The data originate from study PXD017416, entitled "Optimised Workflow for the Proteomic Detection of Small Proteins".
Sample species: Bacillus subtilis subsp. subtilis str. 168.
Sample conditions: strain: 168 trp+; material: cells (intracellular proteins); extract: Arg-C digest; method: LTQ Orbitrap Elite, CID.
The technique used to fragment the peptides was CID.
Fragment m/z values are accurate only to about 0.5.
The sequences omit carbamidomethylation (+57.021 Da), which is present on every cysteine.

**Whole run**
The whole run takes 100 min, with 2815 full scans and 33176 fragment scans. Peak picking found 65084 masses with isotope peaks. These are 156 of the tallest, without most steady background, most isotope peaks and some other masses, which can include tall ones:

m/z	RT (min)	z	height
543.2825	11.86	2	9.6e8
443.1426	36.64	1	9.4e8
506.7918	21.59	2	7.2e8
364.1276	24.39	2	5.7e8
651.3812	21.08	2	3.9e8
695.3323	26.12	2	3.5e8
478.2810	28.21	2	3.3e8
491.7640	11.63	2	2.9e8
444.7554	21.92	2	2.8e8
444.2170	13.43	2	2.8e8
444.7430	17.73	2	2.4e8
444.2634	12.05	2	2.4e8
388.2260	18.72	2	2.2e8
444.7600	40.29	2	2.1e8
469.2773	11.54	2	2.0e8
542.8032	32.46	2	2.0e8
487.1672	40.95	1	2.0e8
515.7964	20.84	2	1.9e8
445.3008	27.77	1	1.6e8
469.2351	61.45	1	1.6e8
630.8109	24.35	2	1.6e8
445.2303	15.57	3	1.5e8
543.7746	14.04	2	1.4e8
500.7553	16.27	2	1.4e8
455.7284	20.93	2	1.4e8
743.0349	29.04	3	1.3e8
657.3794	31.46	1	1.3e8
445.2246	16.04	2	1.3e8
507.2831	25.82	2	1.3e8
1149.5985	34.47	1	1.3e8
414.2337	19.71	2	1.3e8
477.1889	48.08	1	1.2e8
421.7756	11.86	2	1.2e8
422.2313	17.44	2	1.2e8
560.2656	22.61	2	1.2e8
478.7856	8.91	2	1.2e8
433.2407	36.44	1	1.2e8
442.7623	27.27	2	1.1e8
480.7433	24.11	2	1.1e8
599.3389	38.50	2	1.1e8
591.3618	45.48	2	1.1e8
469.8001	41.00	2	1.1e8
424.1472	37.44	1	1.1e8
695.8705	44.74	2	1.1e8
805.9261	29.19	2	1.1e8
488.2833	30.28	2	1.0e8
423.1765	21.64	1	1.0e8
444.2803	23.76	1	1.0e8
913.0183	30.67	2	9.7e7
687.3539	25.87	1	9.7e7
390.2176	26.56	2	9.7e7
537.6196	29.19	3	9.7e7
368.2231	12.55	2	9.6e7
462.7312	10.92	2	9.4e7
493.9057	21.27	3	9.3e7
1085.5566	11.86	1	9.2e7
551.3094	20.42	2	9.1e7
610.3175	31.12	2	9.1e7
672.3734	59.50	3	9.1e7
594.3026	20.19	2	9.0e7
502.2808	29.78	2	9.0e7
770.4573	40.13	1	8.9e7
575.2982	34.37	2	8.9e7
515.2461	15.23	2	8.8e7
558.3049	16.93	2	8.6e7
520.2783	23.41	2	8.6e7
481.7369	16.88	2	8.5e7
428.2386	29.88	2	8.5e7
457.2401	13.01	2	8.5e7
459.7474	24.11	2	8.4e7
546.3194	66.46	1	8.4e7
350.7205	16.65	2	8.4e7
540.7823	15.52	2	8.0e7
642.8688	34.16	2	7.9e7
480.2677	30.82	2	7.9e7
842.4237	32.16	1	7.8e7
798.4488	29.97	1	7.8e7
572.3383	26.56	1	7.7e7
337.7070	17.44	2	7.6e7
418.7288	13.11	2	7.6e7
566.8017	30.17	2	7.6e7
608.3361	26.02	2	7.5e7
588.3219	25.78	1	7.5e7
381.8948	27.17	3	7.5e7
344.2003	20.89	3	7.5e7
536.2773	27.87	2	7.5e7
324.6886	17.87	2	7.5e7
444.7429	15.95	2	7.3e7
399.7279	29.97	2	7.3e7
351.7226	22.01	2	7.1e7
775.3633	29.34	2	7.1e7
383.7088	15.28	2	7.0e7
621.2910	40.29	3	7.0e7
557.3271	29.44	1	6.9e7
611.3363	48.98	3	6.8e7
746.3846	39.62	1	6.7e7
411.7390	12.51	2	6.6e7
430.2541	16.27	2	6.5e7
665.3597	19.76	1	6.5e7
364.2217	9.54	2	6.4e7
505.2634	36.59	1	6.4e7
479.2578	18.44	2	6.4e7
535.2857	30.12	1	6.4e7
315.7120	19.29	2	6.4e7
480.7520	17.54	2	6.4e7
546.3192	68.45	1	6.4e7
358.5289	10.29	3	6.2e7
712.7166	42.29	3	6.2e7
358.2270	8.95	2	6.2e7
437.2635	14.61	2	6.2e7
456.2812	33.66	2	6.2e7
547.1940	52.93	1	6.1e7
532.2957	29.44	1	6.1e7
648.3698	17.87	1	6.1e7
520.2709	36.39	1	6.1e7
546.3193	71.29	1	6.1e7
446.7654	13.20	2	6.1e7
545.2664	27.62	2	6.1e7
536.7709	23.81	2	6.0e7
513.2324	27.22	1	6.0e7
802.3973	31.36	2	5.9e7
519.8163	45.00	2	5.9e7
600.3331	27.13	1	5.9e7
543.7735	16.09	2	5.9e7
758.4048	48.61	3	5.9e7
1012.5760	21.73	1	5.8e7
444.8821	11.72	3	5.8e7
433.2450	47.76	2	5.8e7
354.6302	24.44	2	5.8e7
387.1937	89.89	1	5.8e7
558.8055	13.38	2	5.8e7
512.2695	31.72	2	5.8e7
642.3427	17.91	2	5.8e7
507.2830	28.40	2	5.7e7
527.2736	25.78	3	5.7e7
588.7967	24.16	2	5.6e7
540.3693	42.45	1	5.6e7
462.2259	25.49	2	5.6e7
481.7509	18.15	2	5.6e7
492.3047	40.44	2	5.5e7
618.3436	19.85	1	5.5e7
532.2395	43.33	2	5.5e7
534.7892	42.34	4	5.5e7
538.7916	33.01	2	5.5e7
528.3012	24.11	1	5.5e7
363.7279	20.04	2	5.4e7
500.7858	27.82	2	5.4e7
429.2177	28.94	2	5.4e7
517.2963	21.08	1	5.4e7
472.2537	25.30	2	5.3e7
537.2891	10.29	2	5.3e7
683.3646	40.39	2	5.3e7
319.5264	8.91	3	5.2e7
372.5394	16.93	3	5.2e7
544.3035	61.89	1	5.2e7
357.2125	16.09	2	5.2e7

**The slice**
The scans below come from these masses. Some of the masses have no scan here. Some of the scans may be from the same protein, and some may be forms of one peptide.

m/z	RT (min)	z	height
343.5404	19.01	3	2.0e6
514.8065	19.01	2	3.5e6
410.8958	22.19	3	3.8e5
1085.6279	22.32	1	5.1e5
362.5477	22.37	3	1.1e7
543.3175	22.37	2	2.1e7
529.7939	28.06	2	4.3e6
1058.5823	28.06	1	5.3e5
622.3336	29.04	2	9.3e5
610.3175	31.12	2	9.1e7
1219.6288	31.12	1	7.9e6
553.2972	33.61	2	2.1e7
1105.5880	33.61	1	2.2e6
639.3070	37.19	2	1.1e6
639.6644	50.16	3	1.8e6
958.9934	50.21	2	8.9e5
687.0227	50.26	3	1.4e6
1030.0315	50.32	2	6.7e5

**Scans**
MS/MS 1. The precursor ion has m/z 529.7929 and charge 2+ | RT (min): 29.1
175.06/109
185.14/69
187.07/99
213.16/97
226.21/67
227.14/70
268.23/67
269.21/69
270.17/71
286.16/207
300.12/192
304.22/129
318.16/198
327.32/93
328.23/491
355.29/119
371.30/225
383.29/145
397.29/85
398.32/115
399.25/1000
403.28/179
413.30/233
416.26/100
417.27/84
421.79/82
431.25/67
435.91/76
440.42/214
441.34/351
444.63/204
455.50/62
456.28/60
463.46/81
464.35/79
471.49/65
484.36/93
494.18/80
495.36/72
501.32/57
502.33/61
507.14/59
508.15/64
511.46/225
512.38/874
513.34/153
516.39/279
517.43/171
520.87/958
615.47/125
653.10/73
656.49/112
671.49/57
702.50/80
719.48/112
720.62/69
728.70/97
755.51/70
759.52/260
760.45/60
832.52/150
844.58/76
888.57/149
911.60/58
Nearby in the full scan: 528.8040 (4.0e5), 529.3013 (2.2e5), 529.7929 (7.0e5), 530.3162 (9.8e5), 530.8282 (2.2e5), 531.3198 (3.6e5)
Marked peaks:
ion	m/z
y1 +R	175.06
y2 +E	304.22
y3 +V	403.28
y4 +I	516.39
y5 +V	615.47
y6 +S	702.50
y7 +G	759.52
y8 +E	888.57
y9^2 +L	501.32
b3 +GLE	300.12
b7	656.49
b8 +V	755.51
a5	416.26
parent-H2O^2	520.87
y7 13C	760.45
Sequence: GLEGSVIVER
Match confidence: secure, 99%
Protein: Chaperonin GroEL (groEL, P28598)

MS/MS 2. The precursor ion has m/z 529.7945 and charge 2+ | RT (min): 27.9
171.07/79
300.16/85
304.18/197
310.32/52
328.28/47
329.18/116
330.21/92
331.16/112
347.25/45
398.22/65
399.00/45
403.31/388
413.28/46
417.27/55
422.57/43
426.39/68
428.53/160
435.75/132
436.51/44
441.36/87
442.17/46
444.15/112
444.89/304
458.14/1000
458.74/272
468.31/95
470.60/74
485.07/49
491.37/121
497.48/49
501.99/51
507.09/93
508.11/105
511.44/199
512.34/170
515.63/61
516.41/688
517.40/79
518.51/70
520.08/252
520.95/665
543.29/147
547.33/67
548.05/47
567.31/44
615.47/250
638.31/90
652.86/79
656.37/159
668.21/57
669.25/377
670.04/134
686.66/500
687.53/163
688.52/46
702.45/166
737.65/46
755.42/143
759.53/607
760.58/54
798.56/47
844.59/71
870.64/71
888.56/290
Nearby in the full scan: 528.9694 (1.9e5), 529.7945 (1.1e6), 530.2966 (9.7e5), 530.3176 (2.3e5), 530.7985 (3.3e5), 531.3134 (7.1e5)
Same precursor as scan 1. Shared peaks include scan 1's b8, y2, y3, y4, y5, y6, y7 and y8.
Marked peaks:
ion	m/z
y2 +ER	304.18
y3 +V	403.31
y4 +I	516.41
y5 +V	615.47
y6 +S	702.45
y7 +G	759.53
y8 +E	888.56
y8^2	444.89
b2 +GL	171.07
b3 +E	300.16
b5 +GS	444.15
b6 +V	543.29
b7 +I	656.37
b8 +V	755.42
b5-H2O	426.39
b7-H2O	638.31
a4	329.18
parent-H2O^2	520.95
y4 13C	517.40
y7 13C	760.58
Sequence: GLEGSVIVER
Match confidence: secure, 99%
Protein: Chaperonin GroEL (groEL, P28598)

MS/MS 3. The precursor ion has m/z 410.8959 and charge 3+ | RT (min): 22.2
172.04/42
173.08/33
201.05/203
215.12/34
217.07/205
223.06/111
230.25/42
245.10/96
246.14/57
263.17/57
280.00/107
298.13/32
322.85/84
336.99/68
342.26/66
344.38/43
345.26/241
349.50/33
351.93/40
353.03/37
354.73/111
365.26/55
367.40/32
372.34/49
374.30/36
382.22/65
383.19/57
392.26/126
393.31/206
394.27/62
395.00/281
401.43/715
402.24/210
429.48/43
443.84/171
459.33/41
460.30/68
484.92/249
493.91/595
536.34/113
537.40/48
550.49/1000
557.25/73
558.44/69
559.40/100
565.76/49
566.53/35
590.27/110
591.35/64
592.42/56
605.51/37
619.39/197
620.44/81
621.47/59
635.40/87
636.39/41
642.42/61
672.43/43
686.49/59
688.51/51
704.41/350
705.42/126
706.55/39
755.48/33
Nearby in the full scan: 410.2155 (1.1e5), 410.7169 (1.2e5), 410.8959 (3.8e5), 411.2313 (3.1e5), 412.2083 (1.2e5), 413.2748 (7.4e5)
Marked peaks:
ion	m/z
y3 +PTK	345.26
y4 +D	460.30
y7^2 +GIV	365.26
y8^2 +K	429.48
y9^2 +E	493.91
y10^2 +I	550.49
b2 +MI	245.10
b3 +E	374.30
b8^2	443.84
y2-H2O	230.25
y9-H2O^2	484.92
a2	217.07
y5 or b5	559.40
Sequence: MIEKGIVDPTK
Match confidence: secure, 99%
Protein: Chaperonin GroEL (groEL, P28598)

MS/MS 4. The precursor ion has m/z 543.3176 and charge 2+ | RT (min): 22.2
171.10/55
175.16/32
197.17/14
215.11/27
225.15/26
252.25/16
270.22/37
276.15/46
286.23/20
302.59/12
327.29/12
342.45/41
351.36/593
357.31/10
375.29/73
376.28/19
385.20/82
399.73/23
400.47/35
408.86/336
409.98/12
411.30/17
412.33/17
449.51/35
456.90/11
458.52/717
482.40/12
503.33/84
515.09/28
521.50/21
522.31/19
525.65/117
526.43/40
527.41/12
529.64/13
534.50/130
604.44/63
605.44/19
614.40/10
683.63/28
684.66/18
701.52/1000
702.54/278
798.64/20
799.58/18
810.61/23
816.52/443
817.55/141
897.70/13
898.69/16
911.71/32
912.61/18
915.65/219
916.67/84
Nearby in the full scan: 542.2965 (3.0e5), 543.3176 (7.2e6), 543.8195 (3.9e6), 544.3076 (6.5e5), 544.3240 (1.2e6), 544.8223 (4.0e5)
Marked peaks:
ion	m/z
y1 +R	175.16
y2 +T	276.15
y3 +V	375.29
y4 +K	503.33
y5 +T	604.44
y6 +P	701.52
y6^2	351.36
y7 +D	816.52
y7^2	408.86
y8 +V	915.65
y8^2	458.52
y9^2 +I	515.09
b2 +GI	171.10
b3 +V	270.22
b4 +D	385.20
b8	810.61
b9 +T	911.71
y7-H2O^2	399.73
parent-H2O^2	534.50
y3 13C	376.28
y5 13C	605.44
y6 13C	702.54
y7 13C	817.55
b9 13C	912.61
y8 13C	916.67
Sequence: GIVDPTKVTR
Match confidence: secure, 99%
Protein: Chaperonin GroEL (groEL, P28598)

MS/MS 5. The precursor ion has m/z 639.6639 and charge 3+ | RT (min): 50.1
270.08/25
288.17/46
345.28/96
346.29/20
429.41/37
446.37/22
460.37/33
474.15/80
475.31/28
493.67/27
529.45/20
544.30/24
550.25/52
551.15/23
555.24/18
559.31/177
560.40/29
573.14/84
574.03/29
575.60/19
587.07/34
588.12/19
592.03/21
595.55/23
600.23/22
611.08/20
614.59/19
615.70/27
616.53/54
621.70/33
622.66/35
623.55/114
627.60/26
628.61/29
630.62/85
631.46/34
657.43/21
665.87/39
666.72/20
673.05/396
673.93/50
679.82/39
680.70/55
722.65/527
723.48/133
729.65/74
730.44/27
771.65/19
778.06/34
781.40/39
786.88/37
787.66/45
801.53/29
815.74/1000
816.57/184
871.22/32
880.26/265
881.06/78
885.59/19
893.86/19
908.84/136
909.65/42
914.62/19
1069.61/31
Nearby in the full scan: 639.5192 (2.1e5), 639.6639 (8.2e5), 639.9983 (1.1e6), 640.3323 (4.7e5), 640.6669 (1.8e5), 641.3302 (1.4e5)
Relative to scan 3, the neutral mass is about 686.30 Da heavier. Recurring here: scan 3's y3, y4 and y8^2. Moved by the same mass, divided by the ion's charge: that scan's b8^2 to 786.88 (b14^2 here).
Marked peaks:
ion	m/z
y3 +PTK	345.28
y4 +D	460.37
y5 +V	559.31
y8^2 +KGI	429.41
y12^2	673.05
y13^2 +V	722.65
y14^2 +W	815.74
y15^2 +E	880.26
y16^2 +G	908.84
b3 +TGE	288.17
b4 +W	474.15
b5 +V	573.14
b11^2	623.55
b12^2 +I	679.82
b14^2 +VD	786.88
b4 13C	475.31
y5 13C	560.40
b5 13C	574.03
Sequence: TGEWVNMIEKGIVDPTK
Match confidence: secure, 99%
Protein: Chaperonin GroEL (groEL, P28598)

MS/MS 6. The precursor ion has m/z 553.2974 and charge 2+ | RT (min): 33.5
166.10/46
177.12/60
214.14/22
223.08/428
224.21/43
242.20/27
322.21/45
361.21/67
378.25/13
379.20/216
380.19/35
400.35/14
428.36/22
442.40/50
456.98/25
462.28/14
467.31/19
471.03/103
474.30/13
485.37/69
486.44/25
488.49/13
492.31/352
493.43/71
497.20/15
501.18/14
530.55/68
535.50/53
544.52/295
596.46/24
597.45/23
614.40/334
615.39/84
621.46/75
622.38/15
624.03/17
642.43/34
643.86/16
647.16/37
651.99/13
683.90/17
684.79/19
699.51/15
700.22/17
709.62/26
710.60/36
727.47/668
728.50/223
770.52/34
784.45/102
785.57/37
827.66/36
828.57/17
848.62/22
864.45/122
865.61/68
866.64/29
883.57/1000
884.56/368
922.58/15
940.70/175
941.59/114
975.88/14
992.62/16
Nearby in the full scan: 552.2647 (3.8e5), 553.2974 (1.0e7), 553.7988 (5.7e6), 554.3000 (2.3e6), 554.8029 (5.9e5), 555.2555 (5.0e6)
Marked peaks:
ion	m/z
y1 +F	166.10
y2 +G	223.08
y3 +V	322.21
y4 +G	379.20
y5 +I	492.31
y6 +E	621.46
y8 +NE	864.45
b2 +LK	242.20
b4 +NE	485.37
b5 +E	614.40
b6 +I	727.47
b7 +G	784.45
b8 +V	883.57
b9 +G	940.70
b9^2	471.03
y4-H2O	361.21
b5-H2O	596.46
parent-H2O^2	544.52
y4 13C	380.19
b4 13C	486.44
y5 13C	493.43
b5 13C	615.39
y6 13C	622.38
b6 13C	728.50
b7 13C	785.57
b8 13C	884.56
b9 13C	941.59
Sequence: LKNEEIGVGF
Match confidence: secure, 99%
Protein: Chaperonin GroEL (groEL, P28598)

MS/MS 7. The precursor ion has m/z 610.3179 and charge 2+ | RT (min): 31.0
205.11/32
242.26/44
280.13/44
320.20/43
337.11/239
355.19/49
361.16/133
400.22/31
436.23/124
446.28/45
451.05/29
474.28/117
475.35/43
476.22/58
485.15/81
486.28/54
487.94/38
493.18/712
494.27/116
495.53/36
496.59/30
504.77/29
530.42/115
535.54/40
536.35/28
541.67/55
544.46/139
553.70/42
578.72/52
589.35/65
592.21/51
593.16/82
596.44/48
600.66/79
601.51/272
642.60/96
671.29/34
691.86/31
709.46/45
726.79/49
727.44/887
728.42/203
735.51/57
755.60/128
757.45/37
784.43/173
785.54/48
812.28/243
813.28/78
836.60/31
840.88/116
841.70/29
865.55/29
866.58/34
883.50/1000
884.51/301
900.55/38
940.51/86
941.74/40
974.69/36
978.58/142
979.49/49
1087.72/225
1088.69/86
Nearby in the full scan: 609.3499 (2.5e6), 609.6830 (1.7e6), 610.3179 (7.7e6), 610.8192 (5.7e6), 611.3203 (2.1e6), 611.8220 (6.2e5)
Against scan 6, this peptide measures about 114.04 Da heavier. Shared peaks include scan 6's b2, b4, b6, b7, b8 and b9. Moved by the same mass: that scan's y1 to 280.13 (y2 here), y2 to 337.11 (y3 here), y3 to 436.23 (y4 here), y4 to 493.18 (y5 here), y6 to 735.51 (y7 here).
Marked peaks:
ion	m/z
y2 +FN	280.13
y3 +G	337.11
y4 +V	436.23
y5 +G	493.18
y7 +EI	735.51
y9 +NE	978.58
b2 +LK	242.26
b4 +NE	485.15
b6 +EI	727.44
b7 +G	784.43
b8 +V	883.50
b9 +G	940.51
b10 +F	1087.72
b10^2	544.46
y3-NH3	320.20
y5-NH3	476.22
y6-NH3	589.35
b5-H2O	596.44
b6-H2O	709.46
b8-H2O	865.55
parent-H2O^2	601.51
y5 13C	494.27
b6 13C	728.42
b7 13C	785.54
b8 13C	884.51
y9 13C	979.49
b10 13C	1088.69
Sequence: LKNEEIGVGFN
Match confidence: secure, 99%
Protein: Chaperonin GroEL (groEL, P28598)

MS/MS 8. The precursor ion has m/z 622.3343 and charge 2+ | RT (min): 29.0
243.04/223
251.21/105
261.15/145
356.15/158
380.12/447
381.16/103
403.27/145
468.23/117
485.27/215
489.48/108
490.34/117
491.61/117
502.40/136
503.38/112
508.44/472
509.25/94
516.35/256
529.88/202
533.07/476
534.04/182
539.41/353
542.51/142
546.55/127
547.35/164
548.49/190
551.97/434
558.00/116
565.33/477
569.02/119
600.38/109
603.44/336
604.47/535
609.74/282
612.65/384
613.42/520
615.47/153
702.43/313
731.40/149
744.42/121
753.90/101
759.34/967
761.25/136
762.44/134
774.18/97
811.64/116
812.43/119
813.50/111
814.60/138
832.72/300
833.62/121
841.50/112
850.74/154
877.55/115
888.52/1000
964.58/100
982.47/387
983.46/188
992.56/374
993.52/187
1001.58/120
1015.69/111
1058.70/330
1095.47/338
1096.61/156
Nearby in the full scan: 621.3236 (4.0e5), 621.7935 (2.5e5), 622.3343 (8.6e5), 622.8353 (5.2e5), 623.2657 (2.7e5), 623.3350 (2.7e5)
Relative to scan 2, the neutral mass is about 185.08 Da heavier. Shared peaks include scan 2's y3, y4, y5, y6, y7 and y8. Shifted by that mass: that scan's b2 to 356.15 (b4 here), b3 to 485.27 (b5 here), b7 to 841.50 (b9 here).
Marked peaks:
ion	m/z
y3 +VER	403.27
y4 +I	516.35
y5 +V	615.47
y6 +S	702.43
y7 +G	759.34
y7^2	380.12
y8 +E	888.52
y9 +L	1001.58
y10 +G	1058.70
y10^2	529.88
y11^2 +A	565.33
b3 +NAG	243.04
b4 +L	356.15
b5 +E	485.27
b9	841.50
b5-NH3	468.23
parent-H2O^2	613.42
Sequence: NAGLEGSVIVER
Match confidence: secure, 99%
Protein: Chaperonin GroEL (groEL, P28598)

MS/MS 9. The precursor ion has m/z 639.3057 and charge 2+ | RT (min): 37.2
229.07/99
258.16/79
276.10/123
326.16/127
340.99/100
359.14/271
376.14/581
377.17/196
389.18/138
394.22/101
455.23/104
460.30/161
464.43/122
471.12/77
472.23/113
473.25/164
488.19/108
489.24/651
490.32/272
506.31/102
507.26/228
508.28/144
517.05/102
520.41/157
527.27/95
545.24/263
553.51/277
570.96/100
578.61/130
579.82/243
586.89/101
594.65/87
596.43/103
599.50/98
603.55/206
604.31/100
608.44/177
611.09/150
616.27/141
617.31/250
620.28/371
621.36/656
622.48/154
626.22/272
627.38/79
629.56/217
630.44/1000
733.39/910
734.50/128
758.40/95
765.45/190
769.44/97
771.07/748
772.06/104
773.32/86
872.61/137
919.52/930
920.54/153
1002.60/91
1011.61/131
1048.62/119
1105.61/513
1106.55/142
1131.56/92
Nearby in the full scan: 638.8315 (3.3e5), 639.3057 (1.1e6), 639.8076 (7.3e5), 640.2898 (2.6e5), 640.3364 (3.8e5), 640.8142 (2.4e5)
Marked peaks:
ion	m/z
y2 +EK	276.10
y3 +I	389.18
y4 +M	520.41
y6 +VN	733.39
y7 +W	919.52
y7^2	460.30
y8 +E	1048.62
y9 +G	1105.61
y9^2	553.51
b4	359.14
b5 +W	545.24
b7 +VN	758.40
b9 +MI	1002.60
b10 +E	1131.56
y2-H2O	258.16
y5-NH3	617.31
b5-H2O	527.27
b6-H2O	626.22
parent-H2O^2	630.44
b6-H2O 13C	627.38
y6 13C	734.50
y7 13C	920.54
y9 13C	1106.55
Sequence: ATGEWVNMIEK
Match confidence: probable, 90%
Protein: Chaperonin GroEL (groEL, P28598)

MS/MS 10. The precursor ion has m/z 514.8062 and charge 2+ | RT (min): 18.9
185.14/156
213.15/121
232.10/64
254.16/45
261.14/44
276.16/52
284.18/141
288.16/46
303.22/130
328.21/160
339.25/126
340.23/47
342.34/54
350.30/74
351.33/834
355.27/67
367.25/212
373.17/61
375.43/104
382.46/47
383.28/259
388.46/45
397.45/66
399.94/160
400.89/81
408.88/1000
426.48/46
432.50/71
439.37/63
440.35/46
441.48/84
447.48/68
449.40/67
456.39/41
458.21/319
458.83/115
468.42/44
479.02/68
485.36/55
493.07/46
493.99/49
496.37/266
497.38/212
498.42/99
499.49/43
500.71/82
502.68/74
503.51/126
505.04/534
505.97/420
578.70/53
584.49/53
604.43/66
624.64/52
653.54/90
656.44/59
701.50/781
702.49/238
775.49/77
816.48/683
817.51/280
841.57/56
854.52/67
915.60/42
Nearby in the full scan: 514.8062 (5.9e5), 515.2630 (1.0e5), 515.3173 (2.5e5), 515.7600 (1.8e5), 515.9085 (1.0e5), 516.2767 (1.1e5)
Against scan 4, the neutral mass is about 57.02 Da lighter. Recurring here: scan 4's y4, y5, y6, y6^2, y7, y7^2, y8 and y8^2. Moved by the same mass: that scan's b3 to 213.15 (b2 here), b4 to 328.21 (b3 here), b9 to 854.52 (b8 here).
Marked peaks:
ion	m/z
y2 +TR	276.16
y3 +V	375.43
y4 +K	503.51
y5 +T	604.43
y6 +P	701.50
y6^2	351.33
y7 +D	816.48
y7^2	408.88
y8 +V	915.60
y8^2	458.21
b2 +IV	213.15
b3 +D	328.21
b8	854.52
y4-H2O	485.36
y7-H2O^2	399.94
a2	185.14
y6 13C	702.49
y7 13C	817.51
Sequence: IVDPTKVTR
Match confidence: secure, 99%
Protein: Chaperonin GroEL (groEL, P28598)

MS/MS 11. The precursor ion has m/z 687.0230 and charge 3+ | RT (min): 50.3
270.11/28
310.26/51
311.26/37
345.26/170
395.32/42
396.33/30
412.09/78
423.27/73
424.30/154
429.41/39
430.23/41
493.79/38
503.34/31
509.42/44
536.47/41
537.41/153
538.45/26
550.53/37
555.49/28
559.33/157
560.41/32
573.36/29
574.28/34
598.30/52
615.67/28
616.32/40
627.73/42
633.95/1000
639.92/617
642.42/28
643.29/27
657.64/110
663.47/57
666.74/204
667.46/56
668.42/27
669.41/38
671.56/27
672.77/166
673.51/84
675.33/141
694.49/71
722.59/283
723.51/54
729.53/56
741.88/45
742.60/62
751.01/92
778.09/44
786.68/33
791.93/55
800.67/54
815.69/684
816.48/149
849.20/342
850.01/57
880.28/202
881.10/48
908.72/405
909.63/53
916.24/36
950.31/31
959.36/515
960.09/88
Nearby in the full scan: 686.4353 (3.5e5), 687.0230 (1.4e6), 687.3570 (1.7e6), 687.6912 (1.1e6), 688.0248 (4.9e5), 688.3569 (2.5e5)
Against scan 5, the neutral mass is about 142.08 Da heavier. Recurring here: that scan's y3, y5, y12^2, y13^2, y14^2, y15^2 and y16^2. Shifted by that mass, divided by the ion's charge: that scan's b3 to 430.23 (b5 here), b4 to 616.32 (b6 here), b11^2 to 694.49 (b13^2 here), b12^2 to 751.01 (b14^2 here).
Marked peaks:
ion	m/z
y3 +PTK	345.26
y5 +VD	559.33
y7 +GI	729.53
y9^2 +EK	493.79
y10^2 +I	550.53
y12^2 +NM	672.77
y13^2 +V	722.59
y14^2 +W	815.69
y15^2 +E	880.28
y16^2 +G	908.72
y17^2 +T	959.36
y17^3	639.92
b5	430.23
b6 +W	616.32
b10^2	537.41
b13^2 +EKG	694.49
b14^2 +I	751.01
b6-H2O	598.30
b16-H2O^2	849.20
y5 13C	560.41
Sequence: AATGEWVNMIEKGIVDPTK
Match confidence: secure, 99%
Protein: Chaperonin GroEL (groEL, P28598)

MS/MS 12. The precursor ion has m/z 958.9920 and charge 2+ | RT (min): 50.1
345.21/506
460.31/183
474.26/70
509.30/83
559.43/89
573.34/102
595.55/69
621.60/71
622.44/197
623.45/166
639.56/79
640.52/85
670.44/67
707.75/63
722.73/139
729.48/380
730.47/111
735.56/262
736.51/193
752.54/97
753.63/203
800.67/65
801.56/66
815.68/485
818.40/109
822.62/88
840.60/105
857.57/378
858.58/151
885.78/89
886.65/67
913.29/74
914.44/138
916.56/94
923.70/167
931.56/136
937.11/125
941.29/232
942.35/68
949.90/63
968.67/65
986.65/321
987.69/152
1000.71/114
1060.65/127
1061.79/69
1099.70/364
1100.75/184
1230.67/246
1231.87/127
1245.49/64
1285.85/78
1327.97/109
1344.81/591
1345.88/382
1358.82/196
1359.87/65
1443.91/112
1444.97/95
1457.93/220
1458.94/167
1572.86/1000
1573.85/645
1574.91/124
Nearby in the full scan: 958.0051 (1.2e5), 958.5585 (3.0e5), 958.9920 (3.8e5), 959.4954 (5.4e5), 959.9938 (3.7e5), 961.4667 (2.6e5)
The same neutral mass as scan 5, at another charge and at about the same time. Shared peaks include scan 5's b4, b5, y3, y4, y5, y13^2 and y14^2.
Marked peaks:
ion	m/z
y3 +PTK	345.21
y4 +D	460.31
y5 +V	559.43
y7 +GI	729.48
y8 +K	857.57
y9 +E	986.65
y10 +I	1099.70
y11 +M	1230.67
y12 +N	1344.81
y13 +V	1443.91
y13^2	722.73
y14^2 +W	815.68
b4	474.26
b5 +V	573.34
b7 +NM	818.40
b8 +I	931.56
b9 +E	1060.65
b12 +KGI	1358.82
b13 +V	1457.93
b14 +D	1572.86
y8-NH3	840.60
y9-H2O	968.67
b6-NH3	670.44
b7-NH3	801.56
b8-NH3	914.44
y7 13C	730.47
y8 13C	858.58
y9 13C	987.69
b9 13C	1061.79
y10 13C	1100.75
y11 13C	1231.87
y12 13C	1345.88
b12 13C	1359.87
y13 13C	1444.97
b13 13C	1458.94
b14 13C	1573.85
Sequence: TGEWVNMIEKGIVDPTK
Match confidence: secure, 99%
Protein: Chaperonin GroEL (groEL, P28598)

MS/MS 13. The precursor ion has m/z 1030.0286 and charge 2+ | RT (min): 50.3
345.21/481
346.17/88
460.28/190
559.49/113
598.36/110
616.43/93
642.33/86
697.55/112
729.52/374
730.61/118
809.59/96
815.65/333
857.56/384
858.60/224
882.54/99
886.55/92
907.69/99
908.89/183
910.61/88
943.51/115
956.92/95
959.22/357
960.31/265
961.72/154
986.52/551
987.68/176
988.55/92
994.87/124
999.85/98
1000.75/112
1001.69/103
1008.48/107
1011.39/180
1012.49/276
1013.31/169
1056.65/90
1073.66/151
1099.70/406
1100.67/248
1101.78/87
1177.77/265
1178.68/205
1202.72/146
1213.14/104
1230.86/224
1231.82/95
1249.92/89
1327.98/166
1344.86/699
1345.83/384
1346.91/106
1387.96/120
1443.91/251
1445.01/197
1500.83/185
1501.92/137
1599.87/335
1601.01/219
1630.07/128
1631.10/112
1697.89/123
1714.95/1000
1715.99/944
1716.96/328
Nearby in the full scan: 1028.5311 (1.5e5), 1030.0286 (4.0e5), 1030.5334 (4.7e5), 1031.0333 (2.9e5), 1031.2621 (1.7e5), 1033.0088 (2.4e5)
Same neutral mass as scan 11, at another charge and at about the same time. Shared peaks include that scan's b6, y3, y5, y7, y14^2 and y17^2.
Marked peaks:
ion	m/z
y3 +PTK	345.21
y4 +D	460.28
y5 +V	559.49
y7 +GI	729.52
y8 +K	857.56
y9 +E	986.52
y10 +I	1099.70
y11 +M	1230.86
y12 +N	1344.86
y13 +V	1443.91
y14 +W	1630.07
y14^2	815.65
y17^2 +TGE	959.22
b6	616.43
b10	1073.66
b11 +E	1202.72
b14 +KGI	1500.83
b15 +V	1599.87
b16 +D	1714.95
b6-H2O	598.36
b9-NH3	943.51
b16-NH3	1697.89
y7 13C	730.61
y8 13C	858.60
y9 13C	987.68
y10 13C	1100.67
y11 13C	1231.82
y12 13C	1345.83
y13 13C	1445.01
b14 13C	1501.92
b15 13C	1601.01
y14 13C	1631.10
b16 13C	1715.99
Sequence: AATGEWVNMIEKGIVDPTK
Match confidence: secure, 99%
Protein: Chaperonin GroEL (groEL, P28598)

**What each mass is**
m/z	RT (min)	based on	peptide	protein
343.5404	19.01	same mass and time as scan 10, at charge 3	IVDPTKVTR	groEL
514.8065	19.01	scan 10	IVDPTKVTR	groEL
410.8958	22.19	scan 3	MIEKGIVDPTK	groEL
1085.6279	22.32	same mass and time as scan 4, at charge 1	GIVDPTKVTR	groEL
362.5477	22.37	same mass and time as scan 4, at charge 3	GIVDPTKVTR	groEL
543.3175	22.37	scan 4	GIVDPTKVTR	groEL
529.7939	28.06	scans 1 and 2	GLEGSVIVER	groEL
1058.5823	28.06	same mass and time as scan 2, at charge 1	GLEGSVIVER	groEL
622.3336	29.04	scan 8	NAGLEGSVIVER	groEL
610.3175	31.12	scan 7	LKNEEIGVGFN	groEL
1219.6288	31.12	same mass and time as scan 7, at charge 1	LKNEEIGVGFN	groEL
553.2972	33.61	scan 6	LKNEEIGVGF	groEL
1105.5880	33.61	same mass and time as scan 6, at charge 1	LKNEEIGVGF	groEL
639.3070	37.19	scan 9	ATGEWVNMIEK	groEL
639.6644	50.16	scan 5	TGEWVNMIEKGIVDPTK	groEL
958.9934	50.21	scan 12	TGEWVNMIEKGIVDPTK	groEL
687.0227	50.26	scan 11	AATGEWVNMIEKGIVDPTK	groEL
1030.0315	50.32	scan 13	AATGEWVNMIEKGIVDPTK	groEL

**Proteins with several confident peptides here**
- Scans 1, 2, 3, 4, 5, 6, 7, 8, 9, 10, 11, 12 and 13: 10 peptides of Chaperonin GroEL (groEL, P28598). These scans cover residues 454-498 of its 544 residues.